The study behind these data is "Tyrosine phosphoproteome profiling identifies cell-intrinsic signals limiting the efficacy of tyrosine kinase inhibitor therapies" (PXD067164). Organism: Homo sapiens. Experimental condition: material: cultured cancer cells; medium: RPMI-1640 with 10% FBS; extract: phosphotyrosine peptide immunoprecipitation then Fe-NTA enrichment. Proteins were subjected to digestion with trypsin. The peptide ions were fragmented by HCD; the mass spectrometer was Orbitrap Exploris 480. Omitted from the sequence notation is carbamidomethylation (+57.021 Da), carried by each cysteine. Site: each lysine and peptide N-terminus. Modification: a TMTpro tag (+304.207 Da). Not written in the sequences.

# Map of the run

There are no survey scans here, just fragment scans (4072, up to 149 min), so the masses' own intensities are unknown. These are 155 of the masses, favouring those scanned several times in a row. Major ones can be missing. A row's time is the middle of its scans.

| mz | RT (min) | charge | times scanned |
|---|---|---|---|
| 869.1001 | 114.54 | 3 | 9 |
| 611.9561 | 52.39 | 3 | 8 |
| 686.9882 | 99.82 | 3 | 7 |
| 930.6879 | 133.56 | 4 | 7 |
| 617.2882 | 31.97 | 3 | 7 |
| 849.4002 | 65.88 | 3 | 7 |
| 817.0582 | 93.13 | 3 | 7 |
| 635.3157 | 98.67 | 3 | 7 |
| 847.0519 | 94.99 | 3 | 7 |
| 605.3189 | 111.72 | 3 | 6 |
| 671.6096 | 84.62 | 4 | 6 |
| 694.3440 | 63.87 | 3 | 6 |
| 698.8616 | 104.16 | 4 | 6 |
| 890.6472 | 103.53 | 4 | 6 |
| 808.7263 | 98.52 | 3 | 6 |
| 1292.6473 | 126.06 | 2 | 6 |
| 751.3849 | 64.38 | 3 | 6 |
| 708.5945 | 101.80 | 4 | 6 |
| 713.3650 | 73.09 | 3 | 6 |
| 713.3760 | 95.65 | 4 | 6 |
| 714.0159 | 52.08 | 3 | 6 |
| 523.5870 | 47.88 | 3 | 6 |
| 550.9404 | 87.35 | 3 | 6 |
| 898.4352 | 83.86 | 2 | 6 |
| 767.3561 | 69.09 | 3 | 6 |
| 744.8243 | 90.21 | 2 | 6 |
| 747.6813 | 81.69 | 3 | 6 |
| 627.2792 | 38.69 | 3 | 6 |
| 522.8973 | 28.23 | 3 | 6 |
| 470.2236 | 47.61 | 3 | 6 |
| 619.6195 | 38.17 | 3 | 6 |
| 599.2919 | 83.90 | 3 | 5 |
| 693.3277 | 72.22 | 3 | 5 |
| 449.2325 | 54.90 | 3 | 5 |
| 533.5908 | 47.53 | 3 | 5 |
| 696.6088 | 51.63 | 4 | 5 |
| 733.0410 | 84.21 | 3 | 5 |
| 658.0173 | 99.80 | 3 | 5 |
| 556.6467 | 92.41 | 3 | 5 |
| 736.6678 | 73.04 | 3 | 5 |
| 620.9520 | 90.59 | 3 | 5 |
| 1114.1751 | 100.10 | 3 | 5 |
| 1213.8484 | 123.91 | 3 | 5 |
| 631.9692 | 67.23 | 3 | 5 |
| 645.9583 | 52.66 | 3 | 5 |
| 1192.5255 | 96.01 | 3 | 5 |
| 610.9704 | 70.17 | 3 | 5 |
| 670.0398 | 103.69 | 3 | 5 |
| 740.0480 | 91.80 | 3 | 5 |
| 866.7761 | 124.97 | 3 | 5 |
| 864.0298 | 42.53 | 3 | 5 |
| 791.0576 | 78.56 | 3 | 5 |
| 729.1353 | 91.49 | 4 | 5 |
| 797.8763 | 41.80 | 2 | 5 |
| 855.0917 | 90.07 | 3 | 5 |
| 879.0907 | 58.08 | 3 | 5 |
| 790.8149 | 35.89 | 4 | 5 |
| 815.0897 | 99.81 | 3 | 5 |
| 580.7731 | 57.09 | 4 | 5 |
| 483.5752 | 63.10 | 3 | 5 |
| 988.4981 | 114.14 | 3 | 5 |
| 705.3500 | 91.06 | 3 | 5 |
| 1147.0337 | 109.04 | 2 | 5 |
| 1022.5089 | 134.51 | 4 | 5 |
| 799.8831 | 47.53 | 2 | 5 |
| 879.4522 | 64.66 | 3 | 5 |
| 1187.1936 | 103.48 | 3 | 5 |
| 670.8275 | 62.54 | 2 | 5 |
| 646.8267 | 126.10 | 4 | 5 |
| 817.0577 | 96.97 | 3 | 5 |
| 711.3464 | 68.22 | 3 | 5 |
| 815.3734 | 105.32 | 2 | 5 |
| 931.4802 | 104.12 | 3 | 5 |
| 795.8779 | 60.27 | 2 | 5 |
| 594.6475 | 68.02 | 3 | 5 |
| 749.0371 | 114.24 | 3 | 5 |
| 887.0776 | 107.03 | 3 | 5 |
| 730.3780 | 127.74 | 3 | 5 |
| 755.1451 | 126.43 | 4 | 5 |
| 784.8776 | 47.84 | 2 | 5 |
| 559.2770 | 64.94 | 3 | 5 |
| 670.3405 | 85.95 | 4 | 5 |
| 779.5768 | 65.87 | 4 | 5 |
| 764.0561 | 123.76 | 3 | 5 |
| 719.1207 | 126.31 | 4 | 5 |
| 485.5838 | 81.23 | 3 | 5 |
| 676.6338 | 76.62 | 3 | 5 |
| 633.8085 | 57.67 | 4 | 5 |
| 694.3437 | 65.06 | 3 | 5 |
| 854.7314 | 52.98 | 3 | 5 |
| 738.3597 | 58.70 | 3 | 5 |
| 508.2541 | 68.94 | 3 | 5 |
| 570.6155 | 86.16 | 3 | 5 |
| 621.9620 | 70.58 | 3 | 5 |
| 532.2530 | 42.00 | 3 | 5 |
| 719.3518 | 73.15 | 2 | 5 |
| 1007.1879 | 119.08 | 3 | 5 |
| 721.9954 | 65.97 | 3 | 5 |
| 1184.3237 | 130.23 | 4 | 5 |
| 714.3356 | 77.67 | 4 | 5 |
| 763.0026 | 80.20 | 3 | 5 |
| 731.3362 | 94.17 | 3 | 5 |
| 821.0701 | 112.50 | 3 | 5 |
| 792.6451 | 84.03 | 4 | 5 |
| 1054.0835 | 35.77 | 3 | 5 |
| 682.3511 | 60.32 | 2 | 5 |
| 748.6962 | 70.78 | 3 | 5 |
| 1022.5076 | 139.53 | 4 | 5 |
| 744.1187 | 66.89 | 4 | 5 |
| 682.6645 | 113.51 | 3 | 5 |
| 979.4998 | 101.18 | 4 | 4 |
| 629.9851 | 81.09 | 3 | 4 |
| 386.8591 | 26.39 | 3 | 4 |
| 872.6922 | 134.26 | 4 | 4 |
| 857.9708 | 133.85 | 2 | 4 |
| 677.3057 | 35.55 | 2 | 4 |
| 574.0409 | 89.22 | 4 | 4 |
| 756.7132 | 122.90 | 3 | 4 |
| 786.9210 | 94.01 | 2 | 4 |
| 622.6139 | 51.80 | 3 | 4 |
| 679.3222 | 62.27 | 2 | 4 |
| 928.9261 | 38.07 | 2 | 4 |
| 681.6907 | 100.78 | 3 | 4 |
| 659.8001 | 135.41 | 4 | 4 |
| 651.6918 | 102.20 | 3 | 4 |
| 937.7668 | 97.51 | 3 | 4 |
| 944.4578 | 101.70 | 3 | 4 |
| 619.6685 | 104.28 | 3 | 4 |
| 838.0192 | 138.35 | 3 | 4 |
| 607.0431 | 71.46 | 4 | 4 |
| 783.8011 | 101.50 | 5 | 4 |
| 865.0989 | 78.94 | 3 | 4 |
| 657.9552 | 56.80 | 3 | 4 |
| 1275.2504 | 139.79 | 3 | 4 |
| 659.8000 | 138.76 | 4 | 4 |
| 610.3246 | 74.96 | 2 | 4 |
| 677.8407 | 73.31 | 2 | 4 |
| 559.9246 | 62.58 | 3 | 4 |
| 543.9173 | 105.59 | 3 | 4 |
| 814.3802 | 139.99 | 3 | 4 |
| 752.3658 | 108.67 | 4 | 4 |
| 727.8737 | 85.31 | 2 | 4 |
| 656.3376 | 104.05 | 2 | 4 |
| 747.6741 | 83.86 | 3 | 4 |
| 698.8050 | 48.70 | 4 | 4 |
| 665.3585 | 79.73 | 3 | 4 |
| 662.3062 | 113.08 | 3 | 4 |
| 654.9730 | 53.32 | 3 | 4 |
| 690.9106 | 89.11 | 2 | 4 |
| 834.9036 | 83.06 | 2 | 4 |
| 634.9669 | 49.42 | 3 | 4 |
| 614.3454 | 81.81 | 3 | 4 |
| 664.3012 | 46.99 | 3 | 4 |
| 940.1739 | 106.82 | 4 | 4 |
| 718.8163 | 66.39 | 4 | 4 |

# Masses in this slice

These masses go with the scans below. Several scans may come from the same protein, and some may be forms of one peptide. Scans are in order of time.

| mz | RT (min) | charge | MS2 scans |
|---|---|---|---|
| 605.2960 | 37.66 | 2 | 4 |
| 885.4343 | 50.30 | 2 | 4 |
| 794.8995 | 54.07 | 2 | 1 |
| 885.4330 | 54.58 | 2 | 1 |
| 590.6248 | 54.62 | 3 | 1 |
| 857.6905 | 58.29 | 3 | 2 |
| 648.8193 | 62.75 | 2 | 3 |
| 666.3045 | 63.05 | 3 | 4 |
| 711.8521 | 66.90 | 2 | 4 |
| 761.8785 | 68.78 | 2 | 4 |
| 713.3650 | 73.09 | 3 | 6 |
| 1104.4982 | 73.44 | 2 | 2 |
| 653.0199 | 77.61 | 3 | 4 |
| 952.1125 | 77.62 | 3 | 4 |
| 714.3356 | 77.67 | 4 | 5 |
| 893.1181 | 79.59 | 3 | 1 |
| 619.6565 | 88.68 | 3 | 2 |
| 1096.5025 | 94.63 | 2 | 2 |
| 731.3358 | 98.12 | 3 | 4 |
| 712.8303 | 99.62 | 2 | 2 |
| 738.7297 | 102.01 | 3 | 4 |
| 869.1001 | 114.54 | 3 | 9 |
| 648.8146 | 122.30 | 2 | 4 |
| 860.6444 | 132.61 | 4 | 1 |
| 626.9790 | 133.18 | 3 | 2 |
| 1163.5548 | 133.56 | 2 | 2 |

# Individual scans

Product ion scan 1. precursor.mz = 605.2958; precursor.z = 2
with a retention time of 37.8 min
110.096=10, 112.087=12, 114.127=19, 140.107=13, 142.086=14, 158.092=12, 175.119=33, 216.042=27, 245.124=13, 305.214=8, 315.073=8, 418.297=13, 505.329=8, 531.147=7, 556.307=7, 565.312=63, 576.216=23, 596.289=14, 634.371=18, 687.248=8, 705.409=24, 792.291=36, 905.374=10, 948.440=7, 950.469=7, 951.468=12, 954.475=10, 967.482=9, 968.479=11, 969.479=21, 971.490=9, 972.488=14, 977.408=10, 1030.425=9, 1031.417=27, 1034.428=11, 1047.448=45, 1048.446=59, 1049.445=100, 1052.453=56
Peaks accounted for:
792.29,y6
175.12,y1
216.04,immonium Y(ph)
705.41,b4
576.22,y4
634.37,b3
596.29,p-H2O++
418.30,b1
245.12,y2-NH3
158.09,y1-NH3
112.09,immonium R-NH3
505.33,b2
687.25,y5-H2O
305.21,whole tag
531.15,int SEAY[Phospho]
556.31,p-H3PO4++
948.44,b5
Proposed peptide: LSEAY[Phospho]SR
Confidence in the match: 0.99

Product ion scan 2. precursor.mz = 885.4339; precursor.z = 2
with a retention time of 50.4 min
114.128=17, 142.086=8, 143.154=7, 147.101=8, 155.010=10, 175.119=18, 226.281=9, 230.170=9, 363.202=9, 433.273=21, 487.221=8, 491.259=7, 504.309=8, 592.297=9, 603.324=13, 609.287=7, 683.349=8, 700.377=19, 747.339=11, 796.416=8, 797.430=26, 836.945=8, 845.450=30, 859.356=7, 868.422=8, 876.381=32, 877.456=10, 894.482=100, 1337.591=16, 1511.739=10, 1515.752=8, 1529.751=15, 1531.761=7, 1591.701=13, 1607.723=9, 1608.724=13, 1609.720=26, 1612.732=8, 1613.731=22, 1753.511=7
Peaks accounted for:
894.48,y8
876.38,b4
797.43,y7
433.27,b1
700.38,y6
175.12,y1
1337.59,y11
603.32,y5
747.34,b3
877.46,y8-NH3
363.20,int PPPA
504.31,b2
683.35,y6-NH3
859.36,b4-NH3
Proposed peptide: QAY[Phospho]EPPPPPAYR
Confidence in the match: 0.99

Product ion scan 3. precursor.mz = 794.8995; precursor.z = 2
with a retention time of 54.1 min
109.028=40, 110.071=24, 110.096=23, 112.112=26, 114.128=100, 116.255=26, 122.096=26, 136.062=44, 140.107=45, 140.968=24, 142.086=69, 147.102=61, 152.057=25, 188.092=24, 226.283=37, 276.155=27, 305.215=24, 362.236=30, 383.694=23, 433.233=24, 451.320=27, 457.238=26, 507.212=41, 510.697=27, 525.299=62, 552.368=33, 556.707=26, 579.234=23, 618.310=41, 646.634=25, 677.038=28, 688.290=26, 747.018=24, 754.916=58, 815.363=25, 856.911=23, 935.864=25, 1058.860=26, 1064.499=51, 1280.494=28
Peaks accounted for:
525.30,b2
1064.50,y6
552.37,y2
362.24,b1
451.32,y1
305.22,whole tag
Proposed peptide: GYPGDY[Phospho]TK
Confidence in the match: 0.90

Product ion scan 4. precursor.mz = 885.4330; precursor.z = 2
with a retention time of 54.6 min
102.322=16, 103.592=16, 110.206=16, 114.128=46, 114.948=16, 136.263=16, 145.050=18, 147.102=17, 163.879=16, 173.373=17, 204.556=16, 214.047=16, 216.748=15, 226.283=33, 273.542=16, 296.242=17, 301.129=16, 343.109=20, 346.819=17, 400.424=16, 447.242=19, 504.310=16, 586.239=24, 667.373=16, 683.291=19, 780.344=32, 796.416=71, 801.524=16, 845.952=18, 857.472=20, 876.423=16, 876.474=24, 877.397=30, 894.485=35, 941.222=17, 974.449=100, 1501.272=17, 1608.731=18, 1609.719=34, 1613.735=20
Peaks accounted for:
974.45,y8
796.42,b4
780.34,y6
877.40,y7
586.24,y4
683.29,y5
504.31,b2
667.37,b3
876.42,p-H2O++
Proposed peptide: QAYEPPPPPAY[Phospho]R
Confidence in the match: 0.99

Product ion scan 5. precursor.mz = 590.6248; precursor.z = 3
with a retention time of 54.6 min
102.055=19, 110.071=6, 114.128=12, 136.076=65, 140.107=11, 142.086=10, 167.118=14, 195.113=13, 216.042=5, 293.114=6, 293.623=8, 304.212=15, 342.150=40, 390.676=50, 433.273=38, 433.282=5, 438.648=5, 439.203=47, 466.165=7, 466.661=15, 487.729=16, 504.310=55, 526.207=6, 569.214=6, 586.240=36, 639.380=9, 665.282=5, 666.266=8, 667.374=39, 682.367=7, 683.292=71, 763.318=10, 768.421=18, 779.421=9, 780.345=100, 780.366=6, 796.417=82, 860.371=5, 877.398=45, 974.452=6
Same neutral mass as scan 4, in a different charge state and at about the same time. Shared peaks include scan 4's b2, b3, b4, y4, y5, y6, y7 and y8.
Peaks accounted for:
780.35,y6
796.42,b4
683.29,y5
136.08,immonium Y
504.31,b2
390.68,y6++
439.20,y7++
877.40,y7
342.15,y5++
667.37,b3
433.27,b1
586.24,y4
102.06,immonium E
768.42,a4
487.73,y8++
167.12,int PP-CO
195.11,int PP
763.32,y6-NH3
639.38,a3
293.62,y4++
666.27,y5-NH3
569.21,y4-NH3
974.45,y8
293.11,int YE
216.04,immonium Y(ph)
860.37,y7-NH3
Proposed peptide: QAYEPPPPPAY[Phospho]R
Confidence in the match: 0.99

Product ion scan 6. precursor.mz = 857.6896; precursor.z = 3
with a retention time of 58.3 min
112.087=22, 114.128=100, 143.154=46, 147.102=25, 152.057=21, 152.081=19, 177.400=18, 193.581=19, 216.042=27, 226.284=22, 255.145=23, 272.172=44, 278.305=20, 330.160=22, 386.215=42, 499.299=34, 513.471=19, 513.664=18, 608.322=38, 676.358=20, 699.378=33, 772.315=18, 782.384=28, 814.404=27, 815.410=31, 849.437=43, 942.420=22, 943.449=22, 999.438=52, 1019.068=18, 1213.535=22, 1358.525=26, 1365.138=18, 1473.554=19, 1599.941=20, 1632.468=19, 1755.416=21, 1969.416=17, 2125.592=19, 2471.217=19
Peaks accounted for:
999.44,b7
272.17,y2
386.22,y3
608.32,b3
499.30,y4
699.38,y6
782.38,b5
814.40,y7
216.04,immonium Y(ph)
1358.53,y11
255.15,y2-NH3
942.42,b6
943.45,y8
112.09,immonium R-NH3
1213.54,b9
1473.55,y12
Proposed peptide: SSESSCGVDGDY[Phospho]EDAELNPR
Confidence in the match: 0.99

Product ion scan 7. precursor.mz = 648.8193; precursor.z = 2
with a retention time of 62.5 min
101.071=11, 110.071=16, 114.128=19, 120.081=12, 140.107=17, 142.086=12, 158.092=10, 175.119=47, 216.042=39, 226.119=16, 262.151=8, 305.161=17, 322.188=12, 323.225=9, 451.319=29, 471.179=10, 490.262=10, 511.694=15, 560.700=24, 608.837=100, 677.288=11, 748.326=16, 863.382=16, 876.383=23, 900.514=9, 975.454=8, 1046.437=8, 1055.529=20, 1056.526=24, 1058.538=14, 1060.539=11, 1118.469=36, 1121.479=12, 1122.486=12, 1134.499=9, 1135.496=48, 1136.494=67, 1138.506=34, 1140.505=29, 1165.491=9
Peaks accounted for:
175.12,y1
216.04,immonium Y(ph)
876.38,b4
305.16,y2-NH3
748.33,b3
863.38,y6
322.19,y2
120.08,immonium F
677.29,b2
101.07,immonium Q
158.09,y1-NH3
975.45,b5
Proposed peptide: EY[Phospho]AQVFR
Confidence in the match: 0.99

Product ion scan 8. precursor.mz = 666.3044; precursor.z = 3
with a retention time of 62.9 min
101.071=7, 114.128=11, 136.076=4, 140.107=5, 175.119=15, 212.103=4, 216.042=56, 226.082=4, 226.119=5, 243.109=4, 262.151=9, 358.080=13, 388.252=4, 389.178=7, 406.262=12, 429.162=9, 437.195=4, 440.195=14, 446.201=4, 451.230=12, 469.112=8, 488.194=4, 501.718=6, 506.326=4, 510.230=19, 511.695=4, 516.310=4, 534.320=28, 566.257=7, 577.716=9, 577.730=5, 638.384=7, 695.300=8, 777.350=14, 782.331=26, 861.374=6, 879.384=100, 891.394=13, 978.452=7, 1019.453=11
Peaks accounted for:
879.38,y7
216.04,immonium Y(ph)
534.32,b2
782.33,y6
175.12,y1
777.35,b3
440.20,y7++
891.39,b4
358.08,int Y[Phospho]N
451.23,y3
406.26,b1
1019.45,b5
429.16,int PSED
695.30,y5
566.26,y4
978.45,y8
101.07,immonium Q
861.37,y7-H2O
226.12,y3++
516.31,b2-H2O
243.11,int NQ
136.08,immonium Y
506.33,a2
Proposed peptide: TQY[Phospho]NQVPSEDFER
Confidence in the match: 0.99

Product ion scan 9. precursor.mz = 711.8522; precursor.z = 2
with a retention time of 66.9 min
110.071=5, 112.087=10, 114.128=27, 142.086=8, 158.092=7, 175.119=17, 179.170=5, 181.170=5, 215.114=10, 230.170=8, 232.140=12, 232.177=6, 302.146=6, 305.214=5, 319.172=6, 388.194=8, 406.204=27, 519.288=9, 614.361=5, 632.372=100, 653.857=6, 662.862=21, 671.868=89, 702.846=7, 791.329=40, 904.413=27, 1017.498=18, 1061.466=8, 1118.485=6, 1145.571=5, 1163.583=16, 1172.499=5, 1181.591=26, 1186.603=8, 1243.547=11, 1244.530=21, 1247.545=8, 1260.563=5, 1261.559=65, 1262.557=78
Peaks accounted for:
632.37,y6
791.33,b4
406.20,y4
904.41,b5
662.86,p-H3PO4++
1017.50,b6
175.12,y1
232.14,y2
112.09,immonium R-NH3
215.11,y2-NH3
519.29,y5
1061.47,y9
388.19,y4-H2O
158.09,y1-NH3
702.85,p-H2O++
302.15,y3-NH3
319.17,y3
614.36,y6-H2O
305.21,whole tag
Proposed peptide: GY[Phospho]ADLISSGR
Confidence in the match: 0.99

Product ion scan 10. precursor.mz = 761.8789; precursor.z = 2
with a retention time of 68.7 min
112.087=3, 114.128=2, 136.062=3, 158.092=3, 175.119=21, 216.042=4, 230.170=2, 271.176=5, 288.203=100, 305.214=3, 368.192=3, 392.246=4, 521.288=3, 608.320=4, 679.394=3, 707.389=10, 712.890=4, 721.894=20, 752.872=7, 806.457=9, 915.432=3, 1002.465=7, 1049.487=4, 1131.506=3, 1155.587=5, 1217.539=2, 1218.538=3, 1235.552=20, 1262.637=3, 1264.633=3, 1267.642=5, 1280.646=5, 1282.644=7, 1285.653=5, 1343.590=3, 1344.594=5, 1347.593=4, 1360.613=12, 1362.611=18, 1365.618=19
Peaks accounted for:
288.20,y2
175.12,y1
1235.55,b8
707.39,b4
806.46,b5
752.87,p-H2O++
1002.47,y8
271.18,y2-NH3
608.32,b3
1049.49,b6
216.04,immonium Y(ph)
712.89,p-H3PO4++
392.25,b1
679.39,a4
305.21,whole tag
1218.54,b8-H2O 13C
158.09,y1-NH3
521.29,b2
1131.51,y9
915.43,y7
112.09,immonium R-NH3
1217.54,b8-H2O
Proposed peptide: SESVVY[Phospho]ADIR
Confidence in the match: 0.99

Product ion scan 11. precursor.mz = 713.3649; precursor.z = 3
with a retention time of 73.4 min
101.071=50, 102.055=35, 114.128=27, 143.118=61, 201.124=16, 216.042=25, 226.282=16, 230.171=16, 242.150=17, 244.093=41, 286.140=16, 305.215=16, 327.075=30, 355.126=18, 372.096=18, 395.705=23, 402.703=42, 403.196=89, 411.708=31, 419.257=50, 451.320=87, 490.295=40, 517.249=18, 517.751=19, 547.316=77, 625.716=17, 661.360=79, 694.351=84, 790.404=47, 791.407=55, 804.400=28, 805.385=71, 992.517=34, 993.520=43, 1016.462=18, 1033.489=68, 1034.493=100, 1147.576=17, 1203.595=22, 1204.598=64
Peaks accounted for:
403.20,y3-NH3++
451.32,y1
694.35,y2
661.36,b4
547.32,b3
805.39,y3-NH3
1033.49,b7
101.07,immonium Q
419.26,b1
790.40,b5
244.09,int NE
490.30,b2
102.06,immonium E
992.52,y5
411.71,y3++
804.40,y3-H2O
216.04,immonium Y(ph)
1203.60,b9
372.10,int QY[Phospho]
1016.46,b7-NH3
242.15,int IQ
305.22,whole tag
286.14,int DLG
Proposed peptide: NAGNEQDLGIQY[Phospho]K
Confidence in the match: 0.99

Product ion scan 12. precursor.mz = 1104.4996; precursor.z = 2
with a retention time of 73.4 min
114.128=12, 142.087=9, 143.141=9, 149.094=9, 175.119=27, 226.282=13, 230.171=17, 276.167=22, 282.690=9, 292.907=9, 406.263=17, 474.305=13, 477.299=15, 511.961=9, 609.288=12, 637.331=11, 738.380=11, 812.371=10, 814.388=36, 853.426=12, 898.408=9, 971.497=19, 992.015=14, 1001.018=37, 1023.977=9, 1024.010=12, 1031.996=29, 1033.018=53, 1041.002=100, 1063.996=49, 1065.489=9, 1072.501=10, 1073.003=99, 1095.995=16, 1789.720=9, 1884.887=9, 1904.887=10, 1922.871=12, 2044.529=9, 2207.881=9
Peaks accounted for:
814.39,y6
175.12,y1
276.17,y2
406.26,b1
1096.00,p-NH3++
477.30,b2
474.31,y4
738.38,b4
637.33,b3
1072.50,p-CH4SO++
898.41,y7-NH3
Proposed peptide: TACTNFM[Oxidation]M[Oxidation]TPY[Phospho]VVTR
Confidence in the match: 0.98

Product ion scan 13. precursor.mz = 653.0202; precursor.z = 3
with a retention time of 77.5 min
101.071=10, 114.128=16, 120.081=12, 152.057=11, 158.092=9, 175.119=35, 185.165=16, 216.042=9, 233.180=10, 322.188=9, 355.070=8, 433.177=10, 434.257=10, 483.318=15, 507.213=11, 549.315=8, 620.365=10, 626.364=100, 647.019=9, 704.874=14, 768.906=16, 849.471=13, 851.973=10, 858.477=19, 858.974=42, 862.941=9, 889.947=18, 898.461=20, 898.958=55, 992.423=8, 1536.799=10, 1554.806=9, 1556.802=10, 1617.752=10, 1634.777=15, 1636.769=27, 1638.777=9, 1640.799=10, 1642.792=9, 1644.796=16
Against scan 7, this peptide measures about 660.41 Da heavier. Shared peaks include that scan's y1 and y2. Moved by the same mass: scan 7's b4 to 1536.80 (b7 here).
Peaks accounted for:
175.12,y1
768.91,b7++
483.32,b3++
704.87,b6++
120.08,immonium F
434.26,b1
101.07,immonium Q
620.37,p-H3PO4+++
1536.80,b7
158.09,y1-NH3
322.19,y2
647.02,p-H2O+++
216.04,immonium Y(ph)
992.42,y7
549.32,y4
Proposed peptide: EVKEY[Phospho]AQVFR
Confidence in the match: 0.99

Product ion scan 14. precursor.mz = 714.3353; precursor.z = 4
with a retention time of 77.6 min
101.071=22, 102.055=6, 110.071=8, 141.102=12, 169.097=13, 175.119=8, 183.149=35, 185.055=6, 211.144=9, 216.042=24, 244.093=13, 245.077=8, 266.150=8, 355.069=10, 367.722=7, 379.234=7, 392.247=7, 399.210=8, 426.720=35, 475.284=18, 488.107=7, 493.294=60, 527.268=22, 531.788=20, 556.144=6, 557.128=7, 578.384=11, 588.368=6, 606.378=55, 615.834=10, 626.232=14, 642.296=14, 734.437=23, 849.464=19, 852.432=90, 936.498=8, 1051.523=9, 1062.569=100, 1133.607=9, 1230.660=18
Peaks accounted for:
1062.57,y9
852.43,y7
493.29,b2
606.38,b3
183.15,int PL-CO
426.72,y7++
216.04,immonium Y(ph)
734.44,b4
101.07,immonium Q
527.27,y4
531.79,y9++
849.46,b5
475.28,b2-H2O
1230.66,y11
642.30,y5
169.10,int PA
244.09,int QD
141.10,int PA-CO
578.38,a3
615.83,y11++
1051.52,b7
211.14,int PL
1133.61,y10
266.15,int PAP
936.50,b6
245.08,int DE
399.21,y3
175.12,y1
110.07,immonium H
392.25,b1
488.11,int DEY[Phospho]
379.23,int PAPL
102.06,immonium E
588.37,b3-H2O
Proposed peptide: STLQDSDEY[Phospho]SNPAPLPLDQHSR
Confidence in the match: 0.85
Other possibilities: STLQDSDEYS[Phospho]NPAPLPLDQHSR (0.10)
Too few site-determining ions to place the modification firmly.

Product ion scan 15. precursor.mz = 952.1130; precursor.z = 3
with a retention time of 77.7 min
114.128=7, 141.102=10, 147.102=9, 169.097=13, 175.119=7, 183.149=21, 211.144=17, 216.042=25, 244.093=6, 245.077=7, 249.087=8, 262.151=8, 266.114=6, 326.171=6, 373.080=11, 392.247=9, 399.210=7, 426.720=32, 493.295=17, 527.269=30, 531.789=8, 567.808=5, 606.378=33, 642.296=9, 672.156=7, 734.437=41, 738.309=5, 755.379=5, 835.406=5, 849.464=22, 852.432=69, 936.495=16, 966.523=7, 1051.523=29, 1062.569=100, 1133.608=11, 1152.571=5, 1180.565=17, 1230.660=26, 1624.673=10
Same neutral mass as scan 14, in a different charge state and at about the same time. Shared peaks include scan 14's y4, y5, y7, y7++, y9, y9++, y10 and y11.
Peaks accounted for:
1062.57,y9
852.43,y7
734.44,b4
606.38,b3
426.72,y7++
527.27,y4
1051.52,b7
1230.66,y11
216.04,immonium Y(ph)
849.46,b5
183.15,int PL-CO
1180.57,b8
211.14,int PL
493.30,b2
936.50,b6
169.10,int PA
373.08,int EY[Phospho]
1133.61,y10
141.10,int PA-CO
1624.67,b11
392.25,b1
642.30,y5
531.79,y9++
262.15,y2
399.21,y3
175.12,y1
245.08,int DE
244.09,int QD
326.17,int PLD
755.38,y6
1152.57,a8
835.41,y7-NH3
Proposed peptide: STLQDSDEY[Phospho]SNPAPLPLDQHSR
Confidence in the match: 0.90
Other possibilities: STLQDSDEYS[Phospho]NPAPLPLDQHSR (0.05)
Too few site-determining ions to place the modification firmly.

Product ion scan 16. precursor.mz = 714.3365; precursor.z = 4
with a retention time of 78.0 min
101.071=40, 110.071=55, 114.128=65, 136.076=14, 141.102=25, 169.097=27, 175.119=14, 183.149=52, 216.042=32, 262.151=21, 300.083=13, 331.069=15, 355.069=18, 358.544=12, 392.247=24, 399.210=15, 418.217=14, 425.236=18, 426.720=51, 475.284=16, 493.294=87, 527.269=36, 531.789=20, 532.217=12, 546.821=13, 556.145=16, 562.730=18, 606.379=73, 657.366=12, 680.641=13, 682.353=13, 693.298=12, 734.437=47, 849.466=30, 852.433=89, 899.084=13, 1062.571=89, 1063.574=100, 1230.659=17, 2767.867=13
Same neutral mass as scan 15, at another charge and at about the same time. Shared peaks include that scan's y2, y3, y4, y7, y7++, y9, y9++ and y11.
Peaks accounted for:
1063.57,y9 13C
1062.57,y9
852.43,y7
493.29,b2
606.38,b3
110.07,immonium H
426.72,y7++
734.44,b4
101.07,immonium Q
527.27,y4
216.04,immonium Y(ph)
849.47,b5
169.10,int PA
141.10,int PA-CO
392.25,b1
262.15,y2
531.79,y9++
1230.66,y11
475.28,b2-H2O
331.07,int Y[Phospho]S
399.21,y3
175.12,y1
136.08,immonium Y
Proposed peptide: STLQDSDEY[Phospho]SNPAPLPLDQHSR
Confidence in the match: 0.80
Other possibilities: STLQDSDEYS[Phospho]NPAPLPLDQHSR (0.10); STLQDS[Phospho]DEYSNPAPLPLDQHSR (0.05)
Too few site-determining ions to place the modification firmly.

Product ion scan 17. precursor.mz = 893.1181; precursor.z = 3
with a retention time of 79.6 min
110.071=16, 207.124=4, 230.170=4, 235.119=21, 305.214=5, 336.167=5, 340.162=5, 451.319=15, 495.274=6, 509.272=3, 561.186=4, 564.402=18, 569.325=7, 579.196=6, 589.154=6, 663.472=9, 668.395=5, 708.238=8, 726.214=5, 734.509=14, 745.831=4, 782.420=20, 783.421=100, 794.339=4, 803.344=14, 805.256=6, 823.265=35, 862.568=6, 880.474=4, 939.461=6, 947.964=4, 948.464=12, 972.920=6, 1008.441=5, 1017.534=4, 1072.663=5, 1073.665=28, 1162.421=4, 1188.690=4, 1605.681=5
Peaks accounted for:
451.32,y1
305.21,whole tag
Proposed peptide: TGSYIYEEFM[Oxidation]PTDGTDVK
Confidence in the match: 0.55
Other possibilities: CEECGRAFSQSSTLTAHK (0.15)
The fragments do not clearly separate these candidates.

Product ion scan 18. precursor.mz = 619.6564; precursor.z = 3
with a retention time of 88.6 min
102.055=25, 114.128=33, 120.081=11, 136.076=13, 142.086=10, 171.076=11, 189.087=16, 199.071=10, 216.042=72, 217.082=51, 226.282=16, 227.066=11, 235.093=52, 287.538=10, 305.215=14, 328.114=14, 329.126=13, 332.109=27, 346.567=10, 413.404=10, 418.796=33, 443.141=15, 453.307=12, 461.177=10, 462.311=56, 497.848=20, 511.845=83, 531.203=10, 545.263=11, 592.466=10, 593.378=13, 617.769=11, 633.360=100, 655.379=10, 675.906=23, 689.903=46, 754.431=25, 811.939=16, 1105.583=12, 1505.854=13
Peaks accounted for:
633.36,b5++
511.85,b4++
216.04,immonium Y(ph)
462.31,b3++
235.09,y2
217.08,y2-H2O
689.90,b6++
418.80,b2++
332.11,y3-H2O
754.43,b7++
102.06,immonium E
811.94,b8++
305.22,whole tag
136.08,immonium Y
453.31,b3-H2O++
Proposed peptide: KVSVY[Phospho]LEDTD
Confidence in the match: 0.99

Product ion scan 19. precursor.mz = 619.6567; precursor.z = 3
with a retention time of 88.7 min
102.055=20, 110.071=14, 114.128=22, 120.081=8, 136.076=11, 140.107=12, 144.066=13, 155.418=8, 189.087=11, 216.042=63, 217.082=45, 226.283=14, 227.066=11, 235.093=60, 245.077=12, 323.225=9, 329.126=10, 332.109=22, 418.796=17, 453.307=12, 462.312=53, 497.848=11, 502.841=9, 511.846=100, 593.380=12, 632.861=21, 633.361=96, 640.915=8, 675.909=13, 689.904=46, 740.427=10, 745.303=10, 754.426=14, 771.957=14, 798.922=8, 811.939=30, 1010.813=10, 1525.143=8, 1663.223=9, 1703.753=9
Same precursor as scan 18 and at about the same time. Recurring here: scan 18's b2++, b3++, b4++, b5++, b6++, b7++, b8++ and y2.
Peaks accounted for:
511.85,b4++
633.36,b5++
216.04,immonium Y(ph)
235.09,y2
462.31,b3++
689.90,b6++
217.08,y2-H2O
811.94,b8++
332.11,y3-H2O
102.06,immonium E
418.80,b2++
754.43,b7++
245.08,int ED
453.31,b3-H2O++
227.07,int ED-H2O
136.08,immonium Y
502.84,b4-H2O++
Proposed peptide: KVSVY[Phospho]LEDTD
Confidence in the match: 0.98

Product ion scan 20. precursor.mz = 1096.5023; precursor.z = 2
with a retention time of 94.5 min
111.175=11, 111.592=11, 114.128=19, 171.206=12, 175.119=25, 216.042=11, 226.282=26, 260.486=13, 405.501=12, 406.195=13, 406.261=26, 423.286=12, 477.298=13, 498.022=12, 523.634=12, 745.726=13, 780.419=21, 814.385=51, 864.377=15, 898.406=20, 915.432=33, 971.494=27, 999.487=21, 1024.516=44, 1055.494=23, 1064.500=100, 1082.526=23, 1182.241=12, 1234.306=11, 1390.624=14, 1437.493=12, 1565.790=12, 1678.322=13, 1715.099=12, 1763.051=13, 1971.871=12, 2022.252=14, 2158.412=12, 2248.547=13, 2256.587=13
Relative to scan 12, this peptide measures about 15.99 Da lighter. Shared peaks include scan 12's b1, b2, y1 and y6.
Peaks accounted for:
1064.50,p-CH4SO++
814.39,y6
915.43,y7
971.49,a6
406.26,b1
175.12,y1
1082.53,b7-CH4SO
999.49,b6
898.41,y7-NH3
1390.62,y11-CH4SO
477.30,b2
216.04,immonium Y(ph)
Proposed peptide: TACTNFM[Oxidation]MTPY[Phospho]VVTR
Confidence in the match: 0.50
Other possibilities: TACTNFMM[Oxidation]TPY[Phospho]VVTR (0.40)
Too few site-determining ions to place the modification firmly.

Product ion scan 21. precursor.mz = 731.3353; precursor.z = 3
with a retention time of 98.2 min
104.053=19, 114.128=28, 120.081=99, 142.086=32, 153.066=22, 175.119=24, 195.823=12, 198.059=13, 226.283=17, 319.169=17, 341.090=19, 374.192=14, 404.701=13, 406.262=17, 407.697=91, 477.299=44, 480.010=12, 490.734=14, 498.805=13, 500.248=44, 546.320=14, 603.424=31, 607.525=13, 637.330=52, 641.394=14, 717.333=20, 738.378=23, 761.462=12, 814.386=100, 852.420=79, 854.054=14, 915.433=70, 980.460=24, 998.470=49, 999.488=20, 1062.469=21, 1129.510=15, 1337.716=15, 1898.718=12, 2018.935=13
Against scan 12, this peptide measures about 16.00 Da lighter. The peaks in common include that scan's b1, b2, b3, b4, y1 and y6.
Peaks accounted for:
814.39,y6
120.08,immonium F
407.70,y6++
852.42,b5
915.43,y7
637.33,b3
998.47,y8-CH4SO
477.30,b2
175.12,y1
738.38,b4
1062.47,y8
717.33,y5
999.49,b6
341.09,int PY[Phospho]
104.05,immonium M
406.26,b1
1129.51,y9-CH4SO
Proposed peptide: TACTNFMM[Oxidation]TPY[Phospho]VVTR
Confidence in the match: 0.95

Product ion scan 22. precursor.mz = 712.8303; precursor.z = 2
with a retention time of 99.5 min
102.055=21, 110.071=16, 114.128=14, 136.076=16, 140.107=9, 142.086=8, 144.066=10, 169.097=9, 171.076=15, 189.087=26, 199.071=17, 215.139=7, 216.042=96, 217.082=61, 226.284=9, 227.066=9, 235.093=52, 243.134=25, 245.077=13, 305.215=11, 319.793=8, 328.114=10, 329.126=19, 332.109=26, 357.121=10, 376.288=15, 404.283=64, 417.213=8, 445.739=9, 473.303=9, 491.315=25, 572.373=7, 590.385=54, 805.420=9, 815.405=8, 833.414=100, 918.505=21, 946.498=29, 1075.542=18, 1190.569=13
Peaks accounted for:
833.41,b4
216.04,immonium Y(ph)
404.28,b1
217.08,y2-H2O
590.39,b3
235.09,y2
946.50,b5
332.11,y3-H2O
491.32,b2
243.13,int LE
918.51,a5
102.06,immonium E
329.13,int Y[Phospho]L-CO
1075.54,b6
136.08,immonium Y
376.29,a1
1190.57,b7
245.08,int ED
305.22,whole tag
357.12,int Y[Phospho]L
473.30,b2-H2O
227.07,int ED-H2O
805.42,a4
815.41,b4-H2O
572.37,b3-H2O
215.14,int LE-CO
Proposed peptide: VSVY[Phospho]LEDTD
Confidence in the match: 0.99

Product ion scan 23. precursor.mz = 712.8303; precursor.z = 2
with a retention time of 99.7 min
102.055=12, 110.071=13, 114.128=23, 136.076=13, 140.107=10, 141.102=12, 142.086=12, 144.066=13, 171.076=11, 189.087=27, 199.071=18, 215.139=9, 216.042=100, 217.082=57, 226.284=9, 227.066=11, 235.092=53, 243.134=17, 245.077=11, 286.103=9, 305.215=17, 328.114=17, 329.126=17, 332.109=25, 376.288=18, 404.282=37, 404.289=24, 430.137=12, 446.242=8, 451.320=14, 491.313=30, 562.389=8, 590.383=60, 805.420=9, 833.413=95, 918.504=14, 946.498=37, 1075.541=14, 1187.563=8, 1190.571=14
Same precursor as scan 22 and at about the same time. Shared peaks include that scan's b1, b2, b3, b4, b5, b6, b7 and y2.
Peaks accounted for:
216.04,immonium Y(ph)
833.41,b4
590.38,b3
217.08,y2-H2O
235.09,y2
946.50,b5
404.28,b1
491.31,b2
332.11,y3-H2O
376.29,a1
305.22,whole tag
243.13,int LE
1075.54,b6
1190.57,b7
918.50,a5
136.08,immonium Y
430.14,int SVY[Phospho]
102.06,immonium E
245.08,int ED
227.07,int ED-H2O
805.42,a4
215.14,int LE-CO
562.39,a3
Proposed peptide: VSVY[Phospho]LEDTD
Confidence in the match: 0.99

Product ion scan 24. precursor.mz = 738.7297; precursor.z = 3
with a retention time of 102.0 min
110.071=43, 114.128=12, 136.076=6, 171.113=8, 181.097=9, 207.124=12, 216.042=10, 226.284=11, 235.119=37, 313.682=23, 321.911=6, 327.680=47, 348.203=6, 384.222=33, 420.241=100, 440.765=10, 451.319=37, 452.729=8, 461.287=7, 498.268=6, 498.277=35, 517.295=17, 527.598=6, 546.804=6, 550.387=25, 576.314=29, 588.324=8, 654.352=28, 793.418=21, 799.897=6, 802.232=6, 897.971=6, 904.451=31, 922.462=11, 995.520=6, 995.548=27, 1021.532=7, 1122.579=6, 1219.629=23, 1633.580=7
Peaks accounted for:
420.24,b1
327.68,b3++
110.07,immonium H
235.12,int PH
451.32,y1
498.28,b6++
384.22,b4++
904.45,y4-H2O
576.31,int PHLLD
654.35,b3
995.55,b6
550.39,y2
1219.63,y7
793.42,y3
517.30,b2
207.12,int PH-CO
922.46,y4
216.04,immonium Y(ph)
440.77,b5++
452.73,y4-H2O++
588.32,b8-H2O++
1021.53,y5
461.29,int PHLL
897.97,y12++
1122.58,y6
136.08,immonium Y
546.80,b7++
348.20,int PHL
Proposed peptide: DPHLLDPTVEY[Phospho]VK
Confidence in the match: 0.99

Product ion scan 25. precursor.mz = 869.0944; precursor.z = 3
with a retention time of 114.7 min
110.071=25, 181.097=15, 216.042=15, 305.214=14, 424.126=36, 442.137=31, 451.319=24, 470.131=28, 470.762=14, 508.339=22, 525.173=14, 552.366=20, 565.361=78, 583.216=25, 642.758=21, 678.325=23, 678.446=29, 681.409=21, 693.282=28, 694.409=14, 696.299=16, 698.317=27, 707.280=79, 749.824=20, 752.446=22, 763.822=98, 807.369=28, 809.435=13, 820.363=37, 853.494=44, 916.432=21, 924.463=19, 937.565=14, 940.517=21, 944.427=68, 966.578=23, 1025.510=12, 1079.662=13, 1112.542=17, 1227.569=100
Peaks accounted for:
1227.57,b8
565.36,b2
424.13,int PTY[Phospho]-H2O
442.14,int PTY[Phospho]
678.45,y4
451.32,y1
508.34,y2
924.46,b5
1112.54,b7
216.04,immonium Y(ph)
305.21,whole tag
937.57,y7
694.41,b3
809.44,b4
1025.51,b6
Proposed peptide: FLEDDTSDPTY[Phospho]TSALGGK
Confidence in the match: 0.95

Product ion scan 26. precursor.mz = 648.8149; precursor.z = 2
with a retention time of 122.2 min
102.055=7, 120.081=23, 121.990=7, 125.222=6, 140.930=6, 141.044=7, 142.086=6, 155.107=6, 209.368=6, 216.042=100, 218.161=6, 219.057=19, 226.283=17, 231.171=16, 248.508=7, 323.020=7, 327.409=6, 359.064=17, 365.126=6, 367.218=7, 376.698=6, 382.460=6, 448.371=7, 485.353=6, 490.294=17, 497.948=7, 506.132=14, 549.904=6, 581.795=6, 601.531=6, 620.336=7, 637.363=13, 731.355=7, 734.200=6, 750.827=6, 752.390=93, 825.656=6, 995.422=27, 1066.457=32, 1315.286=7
Peaks accounted for:
216.04,immonium Y(ph)
752.39,b4
1066.46,b6
995.42,b5
120.08,immonium F
359.06,int DY[Phospho]
490.29,b2
231.17,y2
506.13,int FDY[Phospho]
637.36,b3
620.34,b3-NH3
Proposed peptide: GQFDY[Phospho]ALV
Confidence in the match: 0.99

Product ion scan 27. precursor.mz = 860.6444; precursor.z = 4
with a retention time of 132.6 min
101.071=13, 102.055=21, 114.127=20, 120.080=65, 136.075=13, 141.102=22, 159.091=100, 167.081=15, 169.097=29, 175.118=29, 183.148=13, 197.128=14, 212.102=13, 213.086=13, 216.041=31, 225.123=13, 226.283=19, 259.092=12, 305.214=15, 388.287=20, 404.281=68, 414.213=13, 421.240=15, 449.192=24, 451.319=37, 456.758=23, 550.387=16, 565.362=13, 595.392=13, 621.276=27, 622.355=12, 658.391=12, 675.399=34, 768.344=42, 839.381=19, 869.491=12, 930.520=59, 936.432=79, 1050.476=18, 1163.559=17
Peaks accounted for:
159.09,immonium W
936.43,y9
404.28,b1
120.08,immonium F
930.52,b7
768.34,y7
675.40,b4
216.04,immonium Y(ph)
175.12,y1
169.10,int PA
621.28,y6
449.19,y4
141.10,int PA-CO
102.06,immonium E
839.38,y8
1050.48,y10
1163.56,y11
305.21,whole tag
136.08,immonium Y
414.21,int WLN
212.10,int NP
Proposed peptide: VPSSPSAWLNSEANY[Phospho]CELNPAFATGCGR
Confidence in the match: 0.85

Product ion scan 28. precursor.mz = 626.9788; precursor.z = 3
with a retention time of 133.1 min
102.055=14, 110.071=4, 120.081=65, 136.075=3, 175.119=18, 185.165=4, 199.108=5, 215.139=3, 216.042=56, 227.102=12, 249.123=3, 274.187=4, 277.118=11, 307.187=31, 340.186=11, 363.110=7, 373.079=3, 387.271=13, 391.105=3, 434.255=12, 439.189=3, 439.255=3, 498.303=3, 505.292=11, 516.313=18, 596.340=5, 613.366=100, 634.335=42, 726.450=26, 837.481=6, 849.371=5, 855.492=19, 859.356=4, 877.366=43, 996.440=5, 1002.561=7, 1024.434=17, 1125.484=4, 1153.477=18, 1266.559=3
Peaks accounted for:
613.37,y5
120.08,immonium F
216.04,immonium Y(ph)
877.37,b4
634.34,b3
307.19,y5++
726.45,y6
855.49,y7
1153.48,b6
516.31,y4
175.12,y1
1024.43,b5
102.06,immonium E
387.27,y3
227.10,int PE
434.26,b1
505.29,b2
277.12,int FE
340.19,int ELP
1002.56,y8
363.11,int Y[Phospho]F-CO
837.48,y7-H2O
849.37,a4
596.34,y5-NH3
996.44,a5
199.11,int PE-CO
274.19,y2
859.36,b4-H2O
1125.48,a6
373.08,int EY[Phospho]
249.12,int FE-CO
391.11,int Y[Phospho]F
1266.56,b7
498.30,y4-H2O
439.26,int PELV
136.08,immonium Y
Proposed peptide: EAEY[Phospho]FELPELVR
Confidence in the match: 0.99

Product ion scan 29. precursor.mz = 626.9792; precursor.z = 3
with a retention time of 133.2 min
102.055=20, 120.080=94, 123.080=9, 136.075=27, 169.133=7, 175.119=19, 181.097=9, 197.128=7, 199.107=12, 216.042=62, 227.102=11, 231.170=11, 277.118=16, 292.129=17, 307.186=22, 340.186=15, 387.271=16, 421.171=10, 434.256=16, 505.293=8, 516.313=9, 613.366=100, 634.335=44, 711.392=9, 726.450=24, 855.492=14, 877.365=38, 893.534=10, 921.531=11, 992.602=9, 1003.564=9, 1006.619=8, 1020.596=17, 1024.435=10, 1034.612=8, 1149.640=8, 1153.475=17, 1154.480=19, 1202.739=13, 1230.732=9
The same precursor as scan 28 and at about the same time. Recurring here: that scan's b6, y1, y3, y4, y5, y5++, y6 and y7.
Peaks accounted for:
613.37,y5
120.08,immonium F
216.04,immonium Y(ph)
634.34,b3
877.37,b4
136.08,immonium Y
726.45,y6
307.19,y5++
102.06,immonium E
1154.48,b6 13C
175.12,y1
1153.48,b6
277.12,int FE
434.26,b1
387.27,y3
340.19,int ELP
855.49,y7
199.11,int PE-CO
227.10,int PE
1024.44,b5
516.31,y4
505.29,b2
Proposed peptide: EAEY[Phospho]FELPELVR
Confidence in the match: 0.99

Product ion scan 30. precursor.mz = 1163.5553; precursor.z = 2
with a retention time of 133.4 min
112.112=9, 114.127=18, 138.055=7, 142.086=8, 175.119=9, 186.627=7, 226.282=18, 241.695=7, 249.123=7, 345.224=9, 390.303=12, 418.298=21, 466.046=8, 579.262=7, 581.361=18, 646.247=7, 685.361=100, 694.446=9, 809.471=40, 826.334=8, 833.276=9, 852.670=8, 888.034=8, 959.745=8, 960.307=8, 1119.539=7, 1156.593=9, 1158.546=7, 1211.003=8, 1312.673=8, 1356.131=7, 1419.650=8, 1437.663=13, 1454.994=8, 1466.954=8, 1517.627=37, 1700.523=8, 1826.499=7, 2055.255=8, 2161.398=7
Peaks accounted for:
685.36,y6
809.47,b4
1517.63,y12
418.30,b1
581.36,b2
390.30,a1
175.12,y1
345.22,y3
833.28,int PFTY[Phospho]ED
694.45,b3
249.12,int FT
Proposed peptide: IYIDPFTY[Phospho]EDPNEAVR
Confidence in the match: 0.50
Other possibilities: IYIDPFT[Phospho]YEDPNEAVR (0.40)
Too few site-determining ions to place the modification firmly.

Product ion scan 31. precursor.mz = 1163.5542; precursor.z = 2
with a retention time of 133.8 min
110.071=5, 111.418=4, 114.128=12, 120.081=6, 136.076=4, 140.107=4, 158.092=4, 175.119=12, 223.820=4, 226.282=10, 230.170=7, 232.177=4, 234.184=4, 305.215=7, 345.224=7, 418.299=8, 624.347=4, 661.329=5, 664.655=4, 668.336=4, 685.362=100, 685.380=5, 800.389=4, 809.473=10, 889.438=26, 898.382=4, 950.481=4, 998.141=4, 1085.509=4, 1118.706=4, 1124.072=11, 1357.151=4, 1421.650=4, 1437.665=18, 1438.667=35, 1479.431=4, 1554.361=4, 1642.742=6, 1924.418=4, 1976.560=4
Peaks accounted for:
685.36,y6
889.44,b4
1437.67,y12
175.12,y1
418.30,b1
345.22,y3
305.22,whole tag
120.08,immonium F
661.33,b2
158.09,y1-NH3
800.39,y7
668.34,y6-NH3
136.08,immonium Y
Proposed peptide: IY[Phospho]IDPFTYEDPNEAVR
Confidence in the match: 0.90

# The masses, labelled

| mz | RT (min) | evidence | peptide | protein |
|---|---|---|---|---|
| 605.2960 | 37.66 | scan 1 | LSEAY[Phospho]SR | BCAR3 |
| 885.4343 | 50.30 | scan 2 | QAY[Phospho]EPPPPPAYR | TRIP6 |
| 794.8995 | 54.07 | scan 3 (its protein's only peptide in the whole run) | GYPGDY[Phospho]TK | GART (rests on one peptide) |
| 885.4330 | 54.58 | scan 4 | QAYEPPPPPAY[Phospho]R | TRIP6 |
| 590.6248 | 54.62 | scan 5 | QAYEPPPPPAY[Phospho]R | TRIP6 |
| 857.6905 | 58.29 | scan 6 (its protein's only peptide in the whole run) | SSESSCGVDGDY[Phospho]EDAELNPR | BCR (rests on one peptide) |
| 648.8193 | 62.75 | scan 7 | EY[Phospho]AQVFR | CTNNA1 (or a close relative) |
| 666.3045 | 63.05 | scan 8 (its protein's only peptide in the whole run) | TQY[Phospho]NQVPSEDFER | CXADR (rests on one peptide) |
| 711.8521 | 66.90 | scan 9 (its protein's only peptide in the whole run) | GY[Phospho]ADLISSGR | ATP8B1 (rests on one peptide) |
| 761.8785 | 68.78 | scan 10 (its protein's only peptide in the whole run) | SESVVY[Phospho]ADIR | MPZL1 (rests on one peptide) |
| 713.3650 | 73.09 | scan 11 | NAGNEQDLGIQY[Phospho]K | CTNNA1 |
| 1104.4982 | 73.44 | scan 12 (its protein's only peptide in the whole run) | TACTNFM[Oxidation]M[Oxidation]TPY[Phospho]VVTR | MAPK9 (rests on one peptide) |
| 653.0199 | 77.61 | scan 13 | EVKEY[Phospho]AQVFR | CTNNA1 (or a close relative) |
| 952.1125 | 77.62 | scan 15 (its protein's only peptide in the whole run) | STLQDSDEY[Phospho]SNPAPLPLDQHSR (site uncertain) | LPXN (rests on one peptide) |
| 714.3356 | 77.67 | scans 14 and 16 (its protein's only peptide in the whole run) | STLQDSDEY[Phospho]SNPAPLPLDQHSR (site uncertain) | LPXN (rests on one peptide) |
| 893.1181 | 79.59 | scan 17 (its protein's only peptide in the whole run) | TGSYIYEEFM[Oxidation]PTDGTDVK (uncertain) | PPIP5K1 (or a close relative), if the peptide is right (rests on one peptide) |
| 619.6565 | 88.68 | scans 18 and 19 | KVSVY[Phospho]LEDTD | MPZL2 |
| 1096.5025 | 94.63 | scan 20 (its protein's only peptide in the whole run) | TACTNFM[Oxidation]MTPY[Phospho]VVTR (site uncertain) | MAPK9 (rests on one peptide) |
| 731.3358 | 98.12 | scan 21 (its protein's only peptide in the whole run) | TACTNFMM[Oxidation]TPY[Phospho]VVTR | MAPK9 (rests on one peptide) |
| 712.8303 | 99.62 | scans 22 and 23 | VSVY[Phospho]LEDTD | MPZL2 |
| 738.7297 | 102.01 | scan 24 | DPHLLDPTVEY[Phospho]VK | BCAR3 |
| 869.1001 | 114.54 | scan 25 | FLEDDTSDPTY[Phospho]TSALGGK | EPHB2 |
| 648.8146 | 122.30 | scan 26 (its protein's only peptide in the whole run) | GQFDY[Phospho]ALV | CTXN1 (rests on one peptide) |
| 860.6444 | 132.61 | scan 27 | VPSSPSAWLNSEANY[Phospho]CELNPAFATGCGR | BCAR3 |
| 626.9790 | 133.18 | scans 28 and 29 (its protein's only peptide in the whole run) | EAEY[Phospho]FELPELVR | KCTD12 (rests on one peptide) |
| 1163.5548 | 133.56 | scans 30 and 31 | IY[Phospho]IDPFTYEDPNEAVR | EPHB2 (or a close relative) |

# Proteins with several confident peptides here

- Scans 1, 24 and 27: 3 peptides of Breast cancer anti-estrogen resistance protein 3 (BCAR3, O75815). These scans cover residues 107-119, 208-214 and 415-442 of its 825 residues.
- Scans 7, 11 and 13: 3 peptides of Catenin alpha-1 (CTNNA1, P35221). These scans cover residues 166-178 and 415-424 of its 906 residues. 2 of the peptides could also come from a close relative.
- Scans 18, 19, 22 and 23: 2 peptides of Myelin protein zero-like protein 2 (MPZL2, O60487). These scans cover residues 206-215 of its 215 residues.
- Scans 25, 30 and 31: 2 peptides of Ephrin type-B receptor 2 (EPHB2, P29323). These scans cover residues 595-610 and 770-787 of its 1055 residues. 1 of the peptides could also come from a close relative.